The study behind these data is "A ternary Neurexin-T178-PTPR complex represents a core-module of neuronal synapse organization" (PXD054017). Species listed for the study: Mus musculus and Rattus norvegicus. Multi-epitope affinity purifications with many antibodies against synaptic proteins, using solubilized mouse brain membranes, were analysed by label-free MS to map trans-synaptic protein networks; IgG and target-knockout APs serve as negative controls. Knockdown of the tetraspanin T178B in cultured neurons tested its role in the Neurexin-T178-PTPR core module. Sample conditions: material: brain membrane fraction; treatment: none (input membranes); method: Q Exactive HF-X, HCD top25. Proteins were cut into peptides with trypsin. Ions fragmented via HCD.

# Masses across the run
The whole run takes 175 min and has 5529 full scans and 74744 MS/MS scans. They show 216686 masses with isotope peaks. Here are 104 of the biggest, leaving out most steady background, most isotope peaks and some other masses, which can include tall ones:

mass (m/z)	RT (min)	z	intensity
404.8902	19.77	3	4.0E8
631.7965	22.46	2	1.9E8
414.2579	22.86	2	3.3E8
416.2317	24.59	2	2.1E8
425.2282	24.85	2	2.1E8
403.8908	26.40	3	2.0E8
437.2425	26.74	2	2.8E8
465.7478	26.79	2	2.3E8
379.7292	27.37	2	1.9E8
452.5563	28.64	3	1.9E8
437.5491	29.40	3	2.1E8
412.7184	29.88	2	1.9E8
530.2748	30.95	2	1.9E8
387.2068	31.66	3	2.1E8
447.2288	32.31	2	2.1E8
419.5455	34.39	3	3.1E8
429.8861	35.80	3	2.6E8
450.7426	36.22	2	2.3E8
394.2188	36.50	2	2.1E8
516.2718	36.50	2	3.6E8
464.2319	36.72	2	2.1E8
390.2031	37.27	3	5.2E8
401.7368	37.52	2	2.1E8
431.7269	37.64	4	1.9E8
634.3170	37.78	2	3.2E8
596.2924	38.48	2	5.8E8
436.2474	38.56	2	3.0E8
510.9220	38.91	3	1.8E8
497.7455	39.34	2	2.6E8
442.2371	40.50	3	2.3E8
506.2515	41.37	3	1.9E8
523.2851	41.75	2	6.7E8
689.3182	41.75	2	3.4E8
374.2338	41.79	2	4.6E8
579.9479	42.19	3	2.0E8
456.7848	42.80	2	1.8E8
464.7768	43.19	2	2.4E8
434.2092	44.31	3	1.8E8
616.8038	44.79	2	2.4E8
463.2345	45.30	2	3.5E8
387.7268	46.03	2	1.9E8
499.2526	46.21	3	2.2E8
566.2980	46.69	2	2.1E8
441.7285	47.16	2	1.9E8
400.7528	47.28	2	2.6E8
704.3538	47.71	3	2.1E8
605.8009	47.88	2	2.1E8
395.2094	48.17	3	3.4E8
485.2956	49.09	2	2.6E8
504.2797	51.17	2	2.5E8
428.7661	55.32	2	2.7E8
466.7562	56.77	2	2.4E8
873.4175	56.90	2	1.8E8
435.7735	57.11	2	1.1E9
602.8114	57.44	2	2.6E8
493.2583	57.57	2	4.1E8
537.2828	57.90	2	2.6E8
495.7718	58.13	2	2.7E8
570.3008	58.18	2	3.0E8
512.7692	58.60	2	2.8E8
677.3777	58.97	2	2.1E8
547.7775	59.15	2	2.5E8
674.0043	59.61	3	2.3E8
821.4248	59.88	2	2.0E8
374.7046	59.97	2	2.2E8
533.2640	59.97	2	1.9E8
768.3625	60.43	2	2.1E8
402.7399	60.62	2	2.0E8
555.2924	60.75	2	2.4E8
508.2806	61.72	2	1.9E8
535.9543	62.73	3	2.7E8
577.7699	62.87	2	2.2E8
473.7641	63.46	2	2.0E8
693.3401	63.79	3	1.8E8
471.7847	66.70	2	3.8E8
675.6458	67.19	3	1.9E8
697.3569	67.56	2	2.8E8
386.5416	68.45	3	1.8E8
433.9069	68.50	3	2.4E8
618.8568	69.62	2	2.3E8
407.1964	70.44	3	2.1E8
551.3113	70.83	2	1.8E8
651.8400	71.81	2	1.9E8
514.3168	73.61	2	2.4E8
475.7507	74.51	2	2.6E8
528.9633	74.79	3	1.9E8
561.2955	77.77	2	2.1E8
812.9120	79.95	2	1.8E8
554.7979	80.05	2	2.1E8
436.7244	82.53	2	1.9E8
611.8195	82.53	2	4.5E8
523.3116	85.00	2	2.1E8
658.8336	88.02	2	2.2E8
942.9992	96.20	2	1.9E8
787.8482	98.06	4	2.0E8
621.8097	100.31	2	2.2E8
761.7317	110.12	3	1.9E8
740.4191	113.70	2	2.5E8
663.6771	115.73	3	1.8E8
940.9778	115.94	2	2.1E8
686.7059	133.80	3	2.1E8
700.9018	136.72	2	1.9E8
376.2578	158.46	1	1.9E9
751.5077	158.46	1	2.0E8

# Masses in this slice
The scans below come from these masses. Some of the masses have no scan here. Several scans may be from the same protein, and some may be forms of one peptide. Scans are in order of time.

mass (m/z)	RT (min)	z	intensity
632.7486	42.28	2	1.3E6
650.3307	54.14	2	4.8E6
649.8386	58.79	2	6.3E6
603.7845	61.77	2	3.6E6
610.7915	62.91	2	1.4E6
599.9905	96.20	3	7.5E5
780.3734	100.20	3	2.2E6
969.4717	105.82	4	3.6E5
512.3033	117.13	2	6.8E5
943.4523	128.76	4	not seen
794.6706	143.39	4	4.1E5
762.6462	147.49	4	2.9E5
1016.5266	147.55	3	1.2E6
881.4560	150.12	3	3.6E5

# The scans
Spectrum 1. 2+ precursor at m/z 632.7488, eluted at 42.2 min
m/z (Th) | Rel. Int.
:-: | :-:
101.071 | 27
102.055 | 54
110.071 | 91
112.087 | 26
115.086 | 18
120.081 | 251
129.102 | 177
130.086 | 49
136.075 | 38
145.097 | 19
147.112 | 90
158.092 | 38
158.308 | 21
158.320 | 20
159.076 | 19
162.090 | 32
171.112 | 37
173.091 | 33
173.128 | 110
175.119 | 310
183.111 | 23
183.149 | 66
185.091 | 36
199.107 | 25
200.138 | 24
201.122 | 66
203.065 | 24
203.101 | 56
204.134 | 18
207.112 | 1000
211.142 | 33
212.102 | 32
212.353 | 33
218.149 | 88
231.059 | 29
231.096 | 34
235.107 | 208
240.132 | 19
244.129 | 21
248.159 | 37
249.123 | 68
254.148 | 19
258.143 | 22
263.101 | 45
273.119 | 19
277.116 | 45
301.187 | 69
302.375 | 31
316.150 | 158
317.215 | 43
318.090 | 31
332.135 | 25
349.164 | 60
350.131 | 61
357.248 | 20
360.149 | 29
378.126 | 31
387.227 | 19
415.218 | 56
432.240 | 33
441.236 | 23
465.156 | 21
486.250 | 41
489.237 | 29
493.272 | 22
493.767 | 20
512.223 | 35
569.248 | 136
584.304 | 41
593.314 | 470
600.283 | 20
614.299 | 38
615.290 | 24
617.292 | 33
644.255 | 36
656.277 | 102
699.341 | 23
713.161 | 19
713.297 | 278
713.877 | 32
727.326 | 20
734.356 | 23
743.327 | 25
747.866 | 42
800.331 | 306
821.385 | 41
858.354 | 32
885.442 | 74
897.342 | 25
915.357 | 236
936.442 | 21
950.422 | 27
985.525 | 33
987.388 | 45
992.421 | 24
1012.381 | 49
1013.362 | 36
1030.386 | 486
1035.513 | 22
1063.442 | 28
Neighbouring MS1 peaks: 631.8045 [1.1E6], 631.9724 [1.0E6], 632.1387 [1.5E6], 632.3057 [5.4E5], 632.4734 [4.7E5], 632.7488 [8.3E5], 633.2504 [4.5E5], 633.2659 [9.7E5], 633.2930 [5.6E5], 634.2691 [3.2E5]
Assignment: SFDDSGSGYC(pam)R - fair
Fragment ions:
112.087,imm R-NH3
120.081,imm F
136.075,imm Y
158.092,y1-NH3
175.119,y1
203.065,int(DS)
207.112,a2
231.059,int(DD)
235.107,b2
263.101,int(FD)
318.090,int(DDS)
349.164,y2
350.131,b3
378.126,int(FDD)
465.156,b4
512.223,y3
569.248,y4
656.277,y5
713.297,y6
800.331,y7
897.342,y8-H2O
915.357,y8
1012.381,y9-H2O
1013.362,y9-NH3
1030.386,y9

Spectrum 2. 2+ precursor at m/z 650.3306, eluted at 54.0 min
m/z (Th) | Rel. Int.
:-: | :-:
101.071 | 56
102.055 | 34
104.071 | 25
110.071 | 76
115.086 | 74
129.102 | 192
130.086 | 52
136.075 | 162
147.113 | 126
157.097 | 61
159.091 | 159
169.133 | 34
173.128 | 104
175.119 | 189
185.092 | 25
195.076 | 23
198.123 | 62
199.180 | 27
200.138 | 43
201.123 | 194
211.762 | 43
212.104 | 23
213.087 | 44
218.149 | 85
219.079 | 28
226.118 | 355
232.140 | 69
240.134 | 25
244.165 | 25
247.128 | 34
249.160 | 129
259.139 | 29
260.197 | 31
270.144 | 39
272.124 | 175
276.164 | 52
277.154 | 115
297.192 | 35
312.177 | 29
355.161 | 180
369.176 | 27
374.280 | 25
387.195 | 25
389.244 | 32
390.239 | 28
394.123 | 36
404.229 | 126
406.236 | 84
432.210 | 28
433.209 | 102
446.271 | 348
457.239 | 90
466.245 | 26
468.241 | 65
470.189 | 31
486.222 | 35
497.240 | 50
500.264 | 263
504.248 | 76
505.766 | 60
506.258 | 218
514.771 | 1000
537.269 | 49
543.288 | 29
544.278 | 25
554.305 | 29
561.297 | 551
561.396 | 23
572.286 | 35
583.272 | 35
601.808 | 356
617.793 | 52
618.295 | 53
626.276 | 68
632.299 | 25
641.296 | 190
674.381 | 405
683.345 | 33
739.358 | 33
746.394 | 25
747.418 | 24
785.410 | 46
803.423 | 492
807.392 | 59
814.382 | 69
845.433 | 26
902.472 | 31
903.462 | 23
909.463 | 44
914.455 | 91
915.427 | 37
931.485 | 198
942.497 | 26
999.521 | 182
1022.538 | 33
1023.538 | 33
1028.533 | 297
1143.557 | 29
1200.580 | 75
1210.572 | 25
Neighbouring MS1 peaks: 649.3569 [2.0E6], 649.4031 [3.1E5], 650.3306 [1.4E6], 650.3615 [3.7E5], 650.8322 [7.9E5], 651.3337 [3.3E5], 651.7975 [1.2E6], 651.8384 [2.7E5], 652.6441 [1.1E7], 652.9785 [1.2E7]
Assignment: VGDPQELN(deam)GITR - good
Fragment ions:
101.071,imm Q
102.055,imm E
129.102,a2
157.097,b2
175.119,y1
185.092,int(DP-CO)
198.123,int(PQ-CO)
213.087,int(DP)
226.118,int(PQ)
259.139,y2-NH3
272.124,b3
276.164,y2
355.161,int(PQE)
369.176,b4
446.271,y4
457.239,y8-H2O^2
466.245,y8^2
468.241,int(PQEL)
470.189,int(DPQE)
486.222,int(QELN(deam))
505.766,y9-H2O^2
506.258,y9-NH3^2
514.771,y9^2
543.288,y5-H2O
561.297,y5
572.286,y10^2
583.272,int(PQELN(deam))
626.276,b6
674.381,y6
739.358,b7
785.410,y7-H2O
803.423,y7
914.455,y8-NH3
931.485,y8
1028.533,y9
1143.557,y10
1200.580,y11

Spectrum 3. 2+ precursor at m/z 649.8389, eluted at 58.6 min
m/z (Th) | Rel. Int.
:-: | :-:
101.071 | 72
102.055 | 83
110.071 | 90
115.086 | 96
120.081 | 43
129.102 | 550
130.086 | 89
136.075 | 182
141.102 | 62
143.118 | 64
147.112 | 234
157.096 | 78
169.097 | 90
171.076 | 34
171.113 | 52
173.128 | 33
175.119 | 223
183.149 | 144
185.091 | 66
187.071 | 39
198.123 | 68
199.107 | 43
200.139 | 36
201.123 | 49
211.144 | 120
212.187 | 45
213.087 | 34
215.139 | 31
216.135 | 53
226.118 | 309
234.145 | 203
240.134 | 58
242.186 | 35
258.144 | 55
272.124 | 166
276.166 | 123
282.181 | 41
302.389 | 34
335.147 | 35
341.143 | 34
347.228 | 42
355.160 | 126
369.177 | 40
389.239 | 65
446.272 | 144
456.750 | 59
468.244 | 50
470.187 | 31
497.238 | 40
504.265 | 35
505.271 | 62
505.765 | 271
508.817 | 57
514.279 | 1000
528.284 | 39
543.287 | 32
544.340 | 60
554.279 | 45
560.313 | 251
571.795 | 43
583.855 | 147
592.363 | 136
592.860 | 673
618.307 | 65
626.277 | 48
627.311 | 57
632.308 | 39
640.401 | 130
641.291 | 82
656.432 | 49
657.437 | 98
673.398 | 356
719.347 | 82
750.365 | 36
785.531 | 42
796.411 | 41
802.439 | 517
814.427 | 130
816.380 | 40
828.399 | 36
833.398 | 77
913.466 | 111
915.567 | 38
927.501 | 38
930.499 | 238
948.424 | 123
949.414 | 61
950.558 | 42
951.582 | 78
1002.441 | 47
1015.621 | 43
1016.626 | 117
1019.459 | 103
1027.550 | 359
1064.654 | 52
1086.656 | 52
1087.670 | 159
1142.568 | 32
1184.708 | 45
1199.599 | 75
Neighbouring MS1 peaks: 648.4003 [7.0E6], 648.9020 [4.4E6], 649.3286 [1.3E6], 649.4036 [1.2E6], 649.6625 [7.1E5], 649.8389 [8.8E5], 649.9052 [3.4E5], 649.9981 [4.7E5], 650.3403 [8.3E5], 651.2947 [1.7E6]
Compared with scan 2, the neutral mass is about 0.98 Da lighter. Recurring here: that scan's b2, b3, b4, b6, y1, y2 and y4. Shifted by that mass: scan 2's y5 to 560.313, y6 to 673.398, y7 to 802.439, y8 to 930.499, y9 to 1027.550.
Assignment: VGDPQELNGITR - firm
Fragment ions:
101.071,imm Q
102.055,imm E
129.102,a2
143.118,int(GI-CO)
157.096,b2
171.113,int(GI)
175.119,y1
185.091,int(DP-CO)
198.123,int(PQ-CO)
213.087,int(DP)
215.139,int(IT)
226.118,int(PQ)
272.124,b3
276.166,y2
341.143,int(DPQ)
355.160,int(PQE)
369.177,b4
446.272,y4
456.750,y8-H2O^2
468.244,int(PQEL)
470.187,int(DPQE)
497.238,b5
505.271,y9-H2O^2
505.765,y9-NH3^2
514.279,y9^2
543.287,y5-NH3
560.313,y5
571.795,y10^2
626.277,b6
673.398,y6
802.439,y7
913.466,y8-NH3
930.499,y8
1027.550,y9
1142.568,y10
1199.599,y11
Likely co-fragmented peptide: LKTSPTEGLADNTNDLEK/3 at m/z 649.33, with y1 147.112, b2 242.186, y3 389.239, y4 504.265, y5 618.307, y6 719.347, b8 814.427, y7 833.398, b9 927.501, y8 948.424, y9 1019.459

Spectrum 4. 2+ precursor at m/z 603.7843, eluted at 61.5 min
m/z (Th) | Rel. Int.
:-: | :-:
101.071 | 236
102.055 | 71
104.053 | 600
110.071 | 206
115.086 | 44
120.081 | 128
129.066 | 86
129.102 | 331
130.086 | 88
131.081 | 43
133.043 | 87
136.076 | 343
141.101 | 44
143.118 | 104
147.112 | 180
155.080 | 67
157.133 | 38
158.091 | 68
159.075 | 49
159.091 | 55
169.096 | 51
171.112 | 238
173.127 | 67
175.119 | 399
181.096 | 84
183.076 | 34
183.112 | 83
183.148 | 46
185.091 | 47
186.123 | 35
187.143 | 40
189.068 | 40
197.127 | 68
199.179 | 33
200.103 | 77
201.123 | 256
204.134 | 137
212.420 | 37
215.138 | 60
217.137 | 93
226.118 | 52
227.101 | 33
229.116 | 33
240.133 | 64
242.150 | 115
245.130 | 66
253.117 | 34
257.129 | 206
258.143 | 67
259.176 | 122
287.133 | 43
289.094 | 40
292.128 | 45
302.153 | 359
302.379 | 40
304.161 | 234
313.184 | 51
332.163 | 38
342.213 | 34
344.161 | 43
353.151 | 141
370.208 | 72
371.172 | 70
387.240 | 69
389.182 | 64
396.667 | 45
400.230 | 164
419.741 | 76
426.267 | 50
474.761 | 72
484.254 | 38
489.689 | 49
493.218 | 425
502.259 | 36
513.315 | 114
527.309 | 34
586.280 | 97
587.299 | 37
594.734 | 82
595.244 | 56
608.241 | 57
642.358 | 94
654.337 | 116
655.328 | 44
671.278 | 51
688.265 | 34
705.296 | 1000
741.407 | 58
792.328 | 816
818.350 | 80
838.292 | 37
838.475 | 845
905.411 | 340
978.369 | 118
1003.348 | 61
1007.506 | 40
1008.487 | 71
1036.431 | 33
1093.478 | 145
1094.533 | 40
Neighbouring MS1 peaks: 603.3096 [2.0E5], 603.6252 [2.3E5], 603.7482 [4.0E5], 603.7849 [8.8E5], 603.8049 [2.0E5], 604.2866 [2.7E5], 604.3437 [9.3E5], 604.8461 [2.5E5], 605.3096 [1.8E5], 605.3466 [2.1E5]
Assignment: LGMLSPDGTC(cam)R - firm
Fragment ions:
104.053,imm M
133.043,imm C(cam)
143.118,a2
158.091,y1-NH3
171.112,b2
175.119,y1
302.153,b3
332.163,int(MLS)
353.151,y6^2
389.182,int(GMLS)
396.667,y7^2
484.254,b5-H2O
493.218,y4
608.241,y5
688.265,y6-NH3
705.296,y6
792.328,y7
905.411,y8
1093.478,y10
Likely co-fragmented peptide: IGAQPVEIPAGR/2 at m/z 604.34, with b3 242.150, b4 370.208, y4 400.230, y5 513.315, y6 642.358, y8 838.475

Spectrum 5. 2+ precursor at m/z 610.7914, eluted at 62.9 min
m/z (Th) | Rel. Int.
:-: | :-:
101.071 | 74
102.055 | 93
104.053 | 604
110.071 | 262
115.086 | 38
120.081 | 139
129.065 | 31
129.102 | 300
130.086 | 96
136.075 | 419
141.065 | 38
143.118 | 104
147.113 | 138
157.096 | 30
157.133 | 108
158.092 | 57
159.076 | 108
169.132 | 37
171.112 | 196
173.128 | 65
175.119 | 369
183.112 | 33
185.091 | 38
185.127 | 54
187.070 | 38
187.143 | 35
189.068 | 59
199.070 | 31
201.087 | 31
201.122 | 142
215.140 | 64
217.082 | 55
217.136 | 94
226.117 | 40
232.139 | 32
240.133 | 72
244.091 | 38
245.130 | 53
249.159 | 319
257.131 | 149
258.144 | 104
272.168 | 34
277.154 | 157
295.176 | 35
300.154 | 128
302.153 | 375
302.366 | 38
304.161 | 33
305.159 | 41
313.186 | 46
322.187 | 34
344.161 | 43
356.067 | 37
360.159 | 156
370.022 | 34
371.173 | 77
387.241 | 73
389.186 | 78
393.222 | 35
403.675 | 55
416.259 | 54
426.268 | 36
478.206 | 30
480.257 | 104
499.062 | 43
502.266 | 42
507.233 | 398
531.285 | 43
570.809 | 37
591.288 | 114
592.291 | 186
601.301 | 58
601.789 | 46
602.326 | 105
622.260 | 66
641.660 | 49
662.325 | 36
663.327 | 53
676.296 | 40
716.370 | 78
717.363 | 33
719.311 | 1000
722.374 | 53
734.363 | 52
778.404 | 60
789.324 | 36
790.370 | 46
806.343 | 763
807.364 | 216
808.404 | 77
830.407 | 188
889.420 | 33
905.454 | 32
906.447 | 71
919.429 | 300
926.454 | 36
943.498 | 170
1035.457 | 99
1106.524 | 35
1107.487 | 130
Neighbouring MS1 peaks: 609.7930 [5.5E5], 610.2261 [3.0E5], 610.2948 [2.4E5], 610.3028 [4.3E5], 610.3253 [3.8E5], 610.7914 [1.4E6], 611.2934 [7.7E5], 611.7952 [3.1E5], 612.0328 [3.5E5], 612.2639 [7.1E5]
Relative to scan 4, the neutral mass is about 14.01 Da heavier. Recurring here: scan 4's b2, b3 and y1. Shifted by that mass, divided by the ion's charge: that scan's y4 to 507.233, y5 to 622.260, y6 to 719.311, y6^2 to 360.159, y7 to 806.343.
Assignment: LGMLSPDGTC(pam)R - fair
Fragment ions:
104.053,imm M
141.065,int(GT-H2O)
143.118,a2
157.096,int(SP-CO)
158.092,y1-NH3
159.076,int(GT)
171.112,b2
173.128,int(LS-CO)
175.119,y1
183.112,int(LS-H2O)
185.091,int(SP)
189.068,int(GM)
201.122,int(LS)
217.136,int(ML-CO)
245.130,int(ML)
302.153,b3
360.159,y6^2
389.186,int(GMLS)
403.675,y7^2
502.266,b5
507.233,y4
601.789,precursor-H2O^2
622.260,y5
719.311,y6
789.324,y7-NH3
806.343,y7
919.429,y8
1107.487,y10

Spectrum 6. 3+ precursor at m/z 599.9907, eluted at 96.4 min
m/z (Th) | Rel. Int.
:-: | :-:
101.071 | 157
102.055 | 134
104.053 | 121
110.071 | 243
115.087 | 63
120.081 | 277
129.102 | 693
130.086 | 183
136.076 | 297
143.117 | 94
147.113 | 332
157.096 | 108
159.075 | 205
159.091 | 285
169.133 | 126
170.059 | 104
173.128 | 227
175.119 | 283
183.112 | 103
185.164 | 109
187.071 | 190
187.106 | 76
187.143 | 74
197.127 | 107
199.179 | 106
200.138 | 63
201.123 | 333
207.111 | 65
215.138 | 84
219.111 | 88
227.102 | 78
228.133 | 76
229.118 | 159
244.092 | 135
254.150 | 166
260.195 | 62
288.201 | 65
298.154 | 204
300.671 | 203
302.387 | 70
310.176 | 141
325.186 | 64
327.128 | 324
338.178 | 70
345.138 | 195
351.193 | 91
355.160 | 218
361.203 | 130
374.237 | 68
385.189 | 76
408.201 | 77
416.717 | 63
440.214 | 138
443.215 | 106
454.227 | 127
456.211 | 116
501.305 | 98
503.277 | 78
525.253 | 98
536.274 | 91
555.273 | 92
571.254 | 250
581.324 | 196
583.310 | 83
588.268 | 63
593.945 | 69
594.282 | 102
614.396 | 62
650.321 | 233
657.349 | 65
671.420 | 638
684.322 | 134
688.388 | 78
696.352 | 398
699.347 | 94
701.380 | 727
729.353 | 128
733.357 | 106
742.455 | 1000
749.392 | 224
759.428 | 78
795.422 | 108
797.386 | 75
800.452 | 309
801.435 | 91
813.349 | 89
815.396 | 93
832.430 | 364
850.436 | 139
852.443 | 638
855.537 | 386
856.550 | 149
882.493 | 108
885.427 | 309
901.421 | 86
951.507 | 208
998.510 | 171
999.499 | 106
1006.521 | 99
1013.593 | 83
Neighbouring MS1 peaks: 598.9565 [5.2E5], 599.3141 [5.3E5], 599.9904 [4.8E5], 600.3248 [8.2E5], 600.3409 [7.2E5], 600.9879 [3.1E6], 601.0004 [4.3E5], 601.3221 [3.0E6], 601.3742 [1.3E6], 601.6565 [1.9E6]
Assignment: WKPVGMADLVTPEQVK - firm
Fragment ions:
101.071,imm Q
102.055,imm E
104.053,imm M
129.102,y1-H2O
130.086,y1-NH3
147.113,y1
159.091,imm W
298.154,b2-NH3
300.671,y5^2
351.193,y6^2
374.237,y3
443.215,b8^2
503.277,y4
583.310,y5-NH3
701.380,y6
800.452,y7
885.427,b8
998.510,b9
999.499,b9+i

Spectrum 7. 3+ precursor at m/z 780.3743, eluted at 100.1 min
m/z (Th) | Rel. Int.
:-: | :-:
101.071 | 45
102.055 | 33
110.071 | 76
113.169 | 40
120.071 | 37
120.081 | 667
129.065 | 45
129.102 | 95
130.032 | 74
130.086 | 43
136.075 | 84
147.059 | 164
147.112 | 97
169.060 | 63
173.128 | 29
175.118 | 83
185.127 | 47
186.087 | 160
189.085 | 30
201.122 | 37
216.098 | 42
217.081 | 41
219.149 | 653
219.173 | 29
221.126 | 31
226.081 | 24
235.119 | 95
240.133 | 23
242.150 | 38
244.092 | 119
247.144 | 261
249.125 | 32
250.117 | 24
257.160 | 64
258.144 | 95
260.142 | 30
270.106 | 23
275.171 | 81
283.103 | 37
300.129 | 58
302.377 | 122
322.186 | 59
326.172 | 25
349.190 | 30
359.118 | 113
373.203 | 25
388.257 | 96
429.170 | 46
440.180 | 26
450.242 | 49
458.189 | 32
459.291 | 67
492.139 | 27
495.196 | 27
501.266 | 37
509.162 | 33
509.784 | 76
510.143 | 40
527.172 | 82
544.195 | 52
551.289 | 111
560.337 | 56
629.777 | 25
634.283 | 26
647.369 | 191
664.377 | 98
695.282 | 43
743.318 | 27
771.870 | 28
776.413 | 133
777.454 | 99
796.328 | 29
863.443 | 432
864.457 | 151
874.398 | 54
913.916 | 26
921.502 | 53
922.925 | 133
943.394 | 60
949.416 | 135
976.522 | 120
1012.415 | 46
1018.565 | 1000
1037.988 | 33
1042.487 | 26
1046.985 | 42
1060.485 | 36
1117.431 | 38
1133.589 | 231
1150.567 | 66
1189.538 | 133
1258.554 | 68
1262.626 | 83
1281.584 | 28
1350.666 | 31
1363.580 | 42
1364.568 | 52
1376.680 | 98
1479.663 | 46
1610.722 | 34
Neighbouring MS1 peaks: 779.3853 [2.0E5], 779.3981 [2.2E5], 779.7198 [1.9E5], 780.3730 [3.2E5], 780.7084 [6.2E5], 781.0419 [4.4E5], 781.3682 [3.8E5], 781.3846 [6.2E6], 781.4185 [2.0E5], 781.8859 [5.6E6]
Assignment: FVFTPHMEAEC(pam)LSESTALQK - good
Fragment ions:
101.071,imm Q
102.055,imm E
110.071,imm H
120.081,imm F
129.102,y1-H2O
130.086,y1-NH3
147.112,y1
173.128,int(LS-CO)
185.127,int(AL)
189.085,int(ST)
201.122,int(LS)
217.081,int(SE)
219.149,a2
221.126,int(FT-CO)
235.119,int(PH)
242.150,int(LQ)
247.144,b2
249.125,int(FT)
257.160,y2-H2O
258.144,y2-NH3
275.171,y2
373.203,int(STAL)
388.257,y3
459.291,y4
495.196,int(PHME)
560.337,y5
647.369,y6
695.282,int(PHMEAE)
776.413,y7
863.443,y8
864.457,y8+i
874.398,y15^2
913.916,y16-H2O^2
922.925,y16^2
976.522,y9
1037.988,y18-H2O^2
1042.487,b9-H2O
1046.985,y18^2
1060.485,b9
1150.567,y10
1189.538,b10
1350.666,y12
1363.580,b11
1364.568,b11+i
1610.722,y14

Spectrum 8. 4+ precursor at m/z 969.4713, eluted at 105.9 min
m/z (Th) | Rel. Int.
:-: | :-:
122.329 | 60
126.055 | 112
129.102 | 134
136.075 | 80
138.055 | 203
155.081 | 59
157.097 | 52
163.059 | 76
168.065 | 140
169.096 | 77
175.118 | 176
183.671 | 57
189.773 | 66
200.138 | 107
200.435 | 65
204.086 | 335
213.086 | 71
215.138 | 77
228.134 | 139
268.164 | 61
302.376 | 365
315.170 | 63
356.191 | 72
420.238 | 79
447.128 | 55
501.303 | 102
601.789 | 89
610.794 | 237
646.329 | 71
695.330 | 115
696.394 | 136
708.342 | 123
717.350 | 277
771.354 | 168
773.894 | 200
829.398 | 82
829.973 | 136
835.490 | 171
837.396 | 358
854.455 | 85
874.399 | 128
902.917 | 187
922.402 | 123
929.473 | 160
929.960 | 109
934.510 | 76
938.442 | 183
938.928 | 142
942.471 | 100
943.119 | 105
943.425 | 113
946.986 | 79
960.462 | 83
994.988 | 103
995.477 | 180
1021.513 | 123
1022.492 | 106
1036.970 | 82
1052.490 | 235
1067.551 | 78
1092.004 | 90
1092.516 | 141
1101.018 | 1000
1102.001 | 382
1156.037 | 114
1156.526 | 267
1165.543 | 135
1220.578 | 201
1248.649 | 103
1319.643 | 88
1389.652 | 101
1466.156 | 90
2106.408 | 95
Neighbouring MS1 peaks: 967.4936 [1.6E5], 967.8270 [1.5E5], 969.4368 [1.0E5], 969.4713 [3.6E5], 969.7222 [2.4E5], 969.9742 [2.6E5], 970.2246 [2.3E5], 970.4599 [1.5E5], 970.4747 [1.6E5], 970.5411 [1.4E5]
Assignment: SPSPTVHASSTPAVNIQPDIAGGWDWHTKPGGFGMGSK - good
Fragment ions:
129.102,y1-H2O
155.081,int(PG)
157.097,a2
169.096,int(PA)
200.138,int(NI-CO)
213.086,int(PD)
228.134,int(NI)
268.164,int(PAV)
356.191,y11^3
601.789,b13-H2O^2
610.794,b13^2
695.330,y13^2
708.342,b15-H2O^2
717.350,b15^2
773.894,b16^2
829.398,b17-NH3^2
837.396,y9
874.399,y16^2
902.917,y17^2
938.442,y18^2
938.928,y18^2+i
994.988,y19^2
995.477,y19^2+i
1052.490,b11
1092.004,y21-H2O^2
1092.516,y21-NH3^2
1101.018,y21^2
1156.037,y22-H2O^2
1156.526,y22-NH3^2
1220.578,b13
1319.643,b14
1389.652,y13

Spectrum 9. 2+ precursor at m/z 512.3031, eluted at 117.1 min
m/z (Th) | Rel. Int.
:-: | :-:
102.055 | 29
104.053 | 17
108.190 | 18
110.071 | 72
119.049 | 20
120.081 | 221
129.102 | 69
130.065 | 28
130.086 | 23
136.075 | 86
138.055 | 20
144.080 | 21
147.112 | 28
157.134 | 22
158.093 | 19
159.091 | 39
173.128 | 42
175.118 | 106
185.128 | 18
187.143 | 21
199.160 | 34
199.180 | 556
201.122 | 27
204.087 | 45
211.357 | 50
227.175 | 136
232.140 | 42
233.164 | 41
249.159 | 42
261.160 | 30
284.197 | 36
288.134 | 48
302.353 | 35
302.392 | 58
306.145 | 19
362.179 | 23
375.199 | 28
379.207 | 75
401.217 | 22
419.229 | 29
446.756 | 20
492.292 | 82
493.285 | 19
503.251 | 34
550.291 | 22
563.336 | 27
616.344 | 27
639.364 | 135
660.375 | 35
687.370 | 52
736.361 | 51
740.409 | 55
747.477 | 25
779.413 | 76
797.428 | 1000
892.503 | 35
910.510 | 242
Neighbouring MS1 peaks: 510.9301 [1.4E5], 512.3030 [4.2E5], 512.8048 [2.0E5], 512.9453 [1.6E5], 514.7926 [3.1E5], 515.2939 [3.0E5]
Assignment: ILGTFLFGR - firm
Fragment ions:
120.081,imm F
158.093,y1-NH3
175.118,y1
199.180,a2
227.175,b2
232.140,y2
233.164,int(FL-CO)
261.160,int(FL)
284.197,b3
288.134,int(GTF-H2O)
306.145,int(GTF)
362.179,y3-NH3
379.207,y3
419.229,int(LGTF)
446.756,y8-H2O^2
492.292,y4
639.364,y5
740.409,y6
779.413,y7-H2O
797.428,y7
892.503,y8-H2O
910.510,y8

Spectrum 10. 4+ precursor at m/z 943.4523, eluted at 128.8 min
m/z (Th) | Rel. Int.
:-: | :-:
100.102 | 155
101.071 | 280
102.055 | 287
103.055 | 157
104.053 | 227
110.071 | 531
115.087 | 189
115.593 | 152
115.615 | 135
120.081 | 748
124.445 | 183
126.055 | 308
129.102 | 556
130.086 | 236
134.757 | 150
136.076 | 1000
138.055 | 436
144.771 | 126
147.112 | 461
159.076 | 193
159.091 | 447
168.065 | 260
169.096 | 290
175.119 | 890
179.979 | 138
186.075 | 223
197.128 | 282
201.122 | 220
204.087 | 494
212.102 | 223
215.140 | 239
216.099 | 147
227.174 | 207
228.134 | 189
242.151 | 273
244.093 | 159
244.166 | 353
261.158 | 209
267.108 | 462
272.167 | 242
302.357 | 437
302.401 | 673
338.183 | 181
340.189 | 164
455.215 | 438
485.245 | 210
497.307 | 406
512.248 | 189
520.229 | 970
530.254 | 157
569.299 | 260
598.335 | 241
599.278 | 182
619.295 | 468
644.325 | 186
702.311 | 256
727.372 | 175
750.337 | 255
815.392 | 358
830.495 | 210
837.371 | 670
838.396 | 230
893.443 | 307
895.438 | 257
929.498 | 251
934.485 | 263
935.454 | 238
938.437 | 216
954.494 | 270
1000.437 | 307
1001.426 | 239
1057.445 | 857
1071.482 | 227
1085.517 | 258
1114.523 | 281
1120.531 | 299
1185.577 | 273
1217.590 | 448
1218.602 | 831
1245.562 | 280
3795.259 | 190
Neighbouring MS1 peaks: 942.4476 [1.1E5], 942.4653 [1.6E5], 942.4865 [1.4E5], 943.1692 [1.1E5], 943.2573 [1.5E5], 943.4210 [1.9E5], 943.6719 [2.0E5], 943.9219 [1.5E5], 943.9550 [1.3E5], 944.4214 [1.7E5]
Assignment: GTNTGVWVGVSGSEASEALSRDPETLLGYSMVGC(cam)QR - good
Fragment ions:
101.071,imm Q
102.055,imm E
104.053,imm M
136.076,imm Y
159.076,b2
159.091,imm W
175.119,y1
512.248,b6-H2O
520.229,y4
530.254,b6
619.295,y5
750.337,y6
815.392,b8
837.371,y7
1000.437,y8
1001.426,y8+i
1057.445,y9
1120.531,b23-H2O^2

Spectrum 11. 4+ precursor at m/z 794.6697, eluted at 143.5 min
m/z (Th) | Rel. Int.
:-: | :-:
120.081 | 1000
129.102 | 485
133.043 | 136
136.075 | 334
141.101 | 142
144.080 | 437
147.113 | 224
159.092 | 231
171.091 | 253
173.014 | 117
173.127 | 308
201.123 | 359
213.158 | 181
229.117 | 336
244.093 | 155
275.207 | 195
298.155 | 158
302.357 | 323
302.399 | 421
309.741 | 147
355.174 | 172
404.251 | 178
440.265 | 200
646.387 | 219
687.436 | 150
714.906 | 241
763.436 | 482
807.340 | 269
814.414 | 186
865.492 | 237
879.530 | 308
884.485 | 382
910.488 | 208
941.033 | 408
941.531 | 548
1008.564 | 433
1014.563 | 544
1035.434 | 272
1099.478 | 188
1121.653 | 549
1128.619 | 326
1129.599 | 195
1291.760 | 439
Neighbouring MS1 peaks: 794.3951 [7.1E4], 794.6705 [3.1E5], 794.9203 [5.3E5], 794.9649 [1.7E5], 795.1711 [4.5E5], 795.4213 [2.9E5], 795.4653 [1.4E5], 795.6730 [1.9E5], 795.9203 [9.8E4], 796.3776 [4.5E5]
Assignment: ISSC(cam)MEVLDLFLNQPHAVLSSFVLAEKK - firm
Fragment ions:
120.081,imm F
129.102,y1-H2O
133.043,imm C(cam)
147.113,y1
173.127,a2
201.123,b2
213.158,int(VL)
229.117,int(EV)
275.207,y2
404.251,y3
646.387,y12^2
687.436,y6
714.906,y13^2
763.436,y14^2
807.340,b7
884.485,y16^2
941.033,y17^2
941.531,y17^2+i
1008.564,y9
1014.563,y18^2
1035.434,b9
1121.653,y10
1128.619,y20^2
1291.760,y12

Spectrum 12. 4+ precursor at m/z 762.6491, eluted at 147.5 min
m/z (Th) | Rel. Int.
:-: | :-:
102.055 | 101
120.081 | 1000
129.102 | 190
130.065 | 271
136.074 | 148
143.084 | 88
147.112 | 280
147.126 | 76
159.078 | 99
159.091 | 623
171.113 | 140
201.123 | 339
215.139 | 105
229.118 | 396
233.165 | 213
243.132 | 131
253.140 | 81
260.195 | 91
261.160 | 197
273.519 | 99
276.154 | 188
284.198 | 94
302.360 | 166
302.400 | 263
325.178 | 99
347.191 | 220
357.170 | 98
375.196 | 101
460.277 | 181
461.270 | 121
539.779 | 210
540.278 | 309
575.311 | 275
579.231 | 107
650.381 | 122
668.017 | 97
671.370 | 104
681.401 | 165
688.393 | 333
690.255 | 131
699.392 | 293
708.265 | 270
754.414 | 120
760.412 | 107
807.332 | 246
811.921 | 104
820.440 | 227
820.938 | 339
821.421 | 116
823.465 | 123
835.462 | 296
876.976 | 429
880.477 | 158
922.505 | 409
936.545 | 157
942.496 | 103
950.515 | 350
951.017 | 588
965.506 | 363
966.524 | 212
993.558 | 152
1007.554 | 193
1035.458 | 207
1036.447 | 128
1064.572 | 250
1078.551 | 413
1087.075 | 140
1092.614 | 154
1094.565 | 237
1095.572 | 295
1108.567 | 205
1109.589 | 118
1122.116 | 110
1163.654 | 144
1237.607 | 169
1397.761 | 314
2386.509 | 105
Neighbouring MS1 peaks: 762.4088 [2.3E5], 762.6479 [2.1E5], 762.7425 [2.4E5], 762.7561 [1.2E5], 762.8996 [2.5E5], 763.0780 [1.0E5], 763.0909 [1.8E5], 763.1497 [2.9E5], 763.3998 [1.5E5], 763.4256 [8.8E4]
Against scan 11, this peptide measures about 128.08 Da lighter. Recurring here: that scan's b2, b7 and y1. Moved by the same mass, divided by the ion's charge: scan 11's y9 to 880.477 (y8 here), y10 to 993.558 (y9 here), y12 to 1163.654 (y11 here), y14^2 to 699.392 (y13^2 here), y16^2 to 820.440 (y15^2 here).
Assignment: ISSC(cam)MEVLDLFLNQPHAVLSSFVLAEK - firm
Fragment ions:
102.055,imm E
120.081,imm F
129.102,y1-H2O
130.065,y2-NH3^2
147.112,y1
201.123,b2
276.154,y2
284.198,int(AVL)
347.191,y3
375.196,int(FLN)
460.277,y4
579.231,b5
688.393,y6-H2O
690.255,b6-H2O
699.392,y13^2
708.265,b6
754.414,y14-H2O^2
807.332,b7
811.921,y15-NH3^2
820.440,y15^2
820.938,y15^2+i
876.976,y16^2
880.477,y8
950.515,y17^2
951.017,y17^2+i
993.558,y9
1064.572,y19^2
1092.614,y10
1163.654,y11
1397.761,y13
Likely co-fragmented peptide: VGVPTIQQLLEWSFINSNLK/3 at m/z 762.75, with y2 260.195, y4 461.270, y5 575.311, b8 823.465, y7 835.462, y8 922.505, b9 936.545, y9 1108.567, y10 1237.607

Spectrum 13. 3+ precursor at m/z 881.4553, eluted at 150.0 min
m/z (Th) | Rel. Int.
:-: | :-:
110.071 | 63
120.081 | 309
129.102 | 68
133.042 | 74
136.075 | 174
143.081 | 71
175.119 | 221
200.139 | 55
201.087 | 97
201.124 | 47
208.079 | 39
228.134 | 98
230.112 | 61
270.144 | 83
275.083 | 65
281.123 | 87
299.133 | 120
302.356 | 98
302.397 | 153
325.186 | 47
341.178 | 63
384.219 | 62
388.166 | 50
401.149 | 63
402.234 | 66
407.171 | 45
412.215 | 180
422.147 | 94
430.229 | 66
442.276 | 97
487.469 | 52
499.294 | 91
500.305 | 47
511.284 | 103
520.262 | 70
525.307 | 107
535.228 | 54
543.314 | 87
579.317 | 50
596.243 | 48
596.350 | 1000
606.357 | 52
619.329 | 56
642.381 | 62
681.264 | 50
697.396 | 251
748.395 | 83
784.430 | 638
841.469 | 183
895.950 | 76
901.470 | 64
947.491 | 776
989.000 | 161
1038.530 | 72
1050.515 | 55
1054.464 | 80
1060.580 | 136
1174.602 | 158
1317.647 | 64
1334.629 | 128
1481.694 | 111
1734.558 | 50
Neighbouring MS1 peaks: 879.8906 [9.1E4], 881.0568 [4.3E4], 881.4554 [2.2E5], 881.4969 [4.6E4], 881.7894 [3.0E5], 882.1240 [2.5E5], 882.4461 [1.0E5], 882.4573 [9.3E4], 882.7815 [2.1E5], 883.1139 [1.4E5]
Assignment: AASSILVGAMFIFC(cam)NLYSTPGPAVR - firm
Fragment ions:
120.081,imm F
133.042,imm C(cam)
136.075,imm Y
143.081,b2
175.119,y1
200.139,int(NL-CO)
201.124,int(SI)
228.134,int(NL)
230.112,b3
275.083,int(C(cam)N)
299.133,b4-H2O
325.186,int(GPAV)
388.166,int(C(cam)NL)
402.234,a5
407.171,int(GAMF)
412.215,b5-H2O
422.147,int(FC(cam)N)
430.229,b5
442.276,y4
499.294,y5
500.305,y5+i
525.307,b6-H2O
535.228,int(IFC(cam)N)
543.314,b6
579.317,y6-NH3
596.350,y6
642.381,b7
697.396,y7
784.430,y8
901.470,b10
947.491,y9
1050.515,y19^2
1060.580,y10
1174.602,y11
1334.629,y12
1481.694,y13

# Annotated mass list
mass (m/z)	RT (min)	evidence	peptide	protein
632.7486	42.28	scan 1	SFDDSGSGYC(pam)R (uncertain)	Fasn, if the peptide is right
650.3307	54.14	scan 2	VGDPQELN(deam)GITR	Fasn
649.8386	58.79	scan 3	VGDPQELNGITR	Fasn
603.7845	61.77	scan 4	LGMLSPDGTC(cam)R	Fasn
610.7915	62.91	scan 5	LGMLSPDGTC(pam)R (uncertain)	Fasn, if the peptide is right
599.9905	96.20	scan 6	WKPVGMADLVTPEQVK	Dnajc6
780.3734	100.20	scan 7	FVFTPHMEAEC(pam)LSESTALQK	Fasn
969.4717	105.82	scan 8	SPSPTVHASSTPAVNIQPDIAGGWDWHTKPGGFGMGSK	Dnajc6
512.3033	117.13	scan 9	ILGTFLFGR	Ankib1
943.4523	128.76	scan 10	GTNTGVWVGVSGSEASEALSRDPETLLGYSMVGC(cam)QR	Fasn
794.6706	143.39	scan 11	ISSC(cam)MEVLDLFLNQPHAVLSSFVLAEKK	Fasn
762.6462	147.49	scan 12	ISSC(cam)MEVLDLFLNQPHAVLSSFVLAEK	Fasn
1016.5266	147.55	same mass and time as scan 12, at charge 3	ISSC(cam)MEVLDLFLNQPHAVLSSFVLAEK	Fasn
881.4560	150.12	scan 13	AASSILVGAMFIFC(cam)NLYSTPGPAVR	Dnajc6

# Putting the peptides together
- Scans 2, 3, 4, 7, 10, 11 and 12: 6 peptides of Fatty acid synthase (Fasn, P19096). These scans cover residues 102-137, 203-213, 299-310, 1118-1137 and 2081-2108 of its 2504 residues. Scans 1 and 5 may belong here too.
- Scans 6, 8 and 13: 3 peptides of Auxilin (Dnajc6, Q80TZ3). These scans cover residues 194-218, 641-678 and 876-891 of its 938 residues.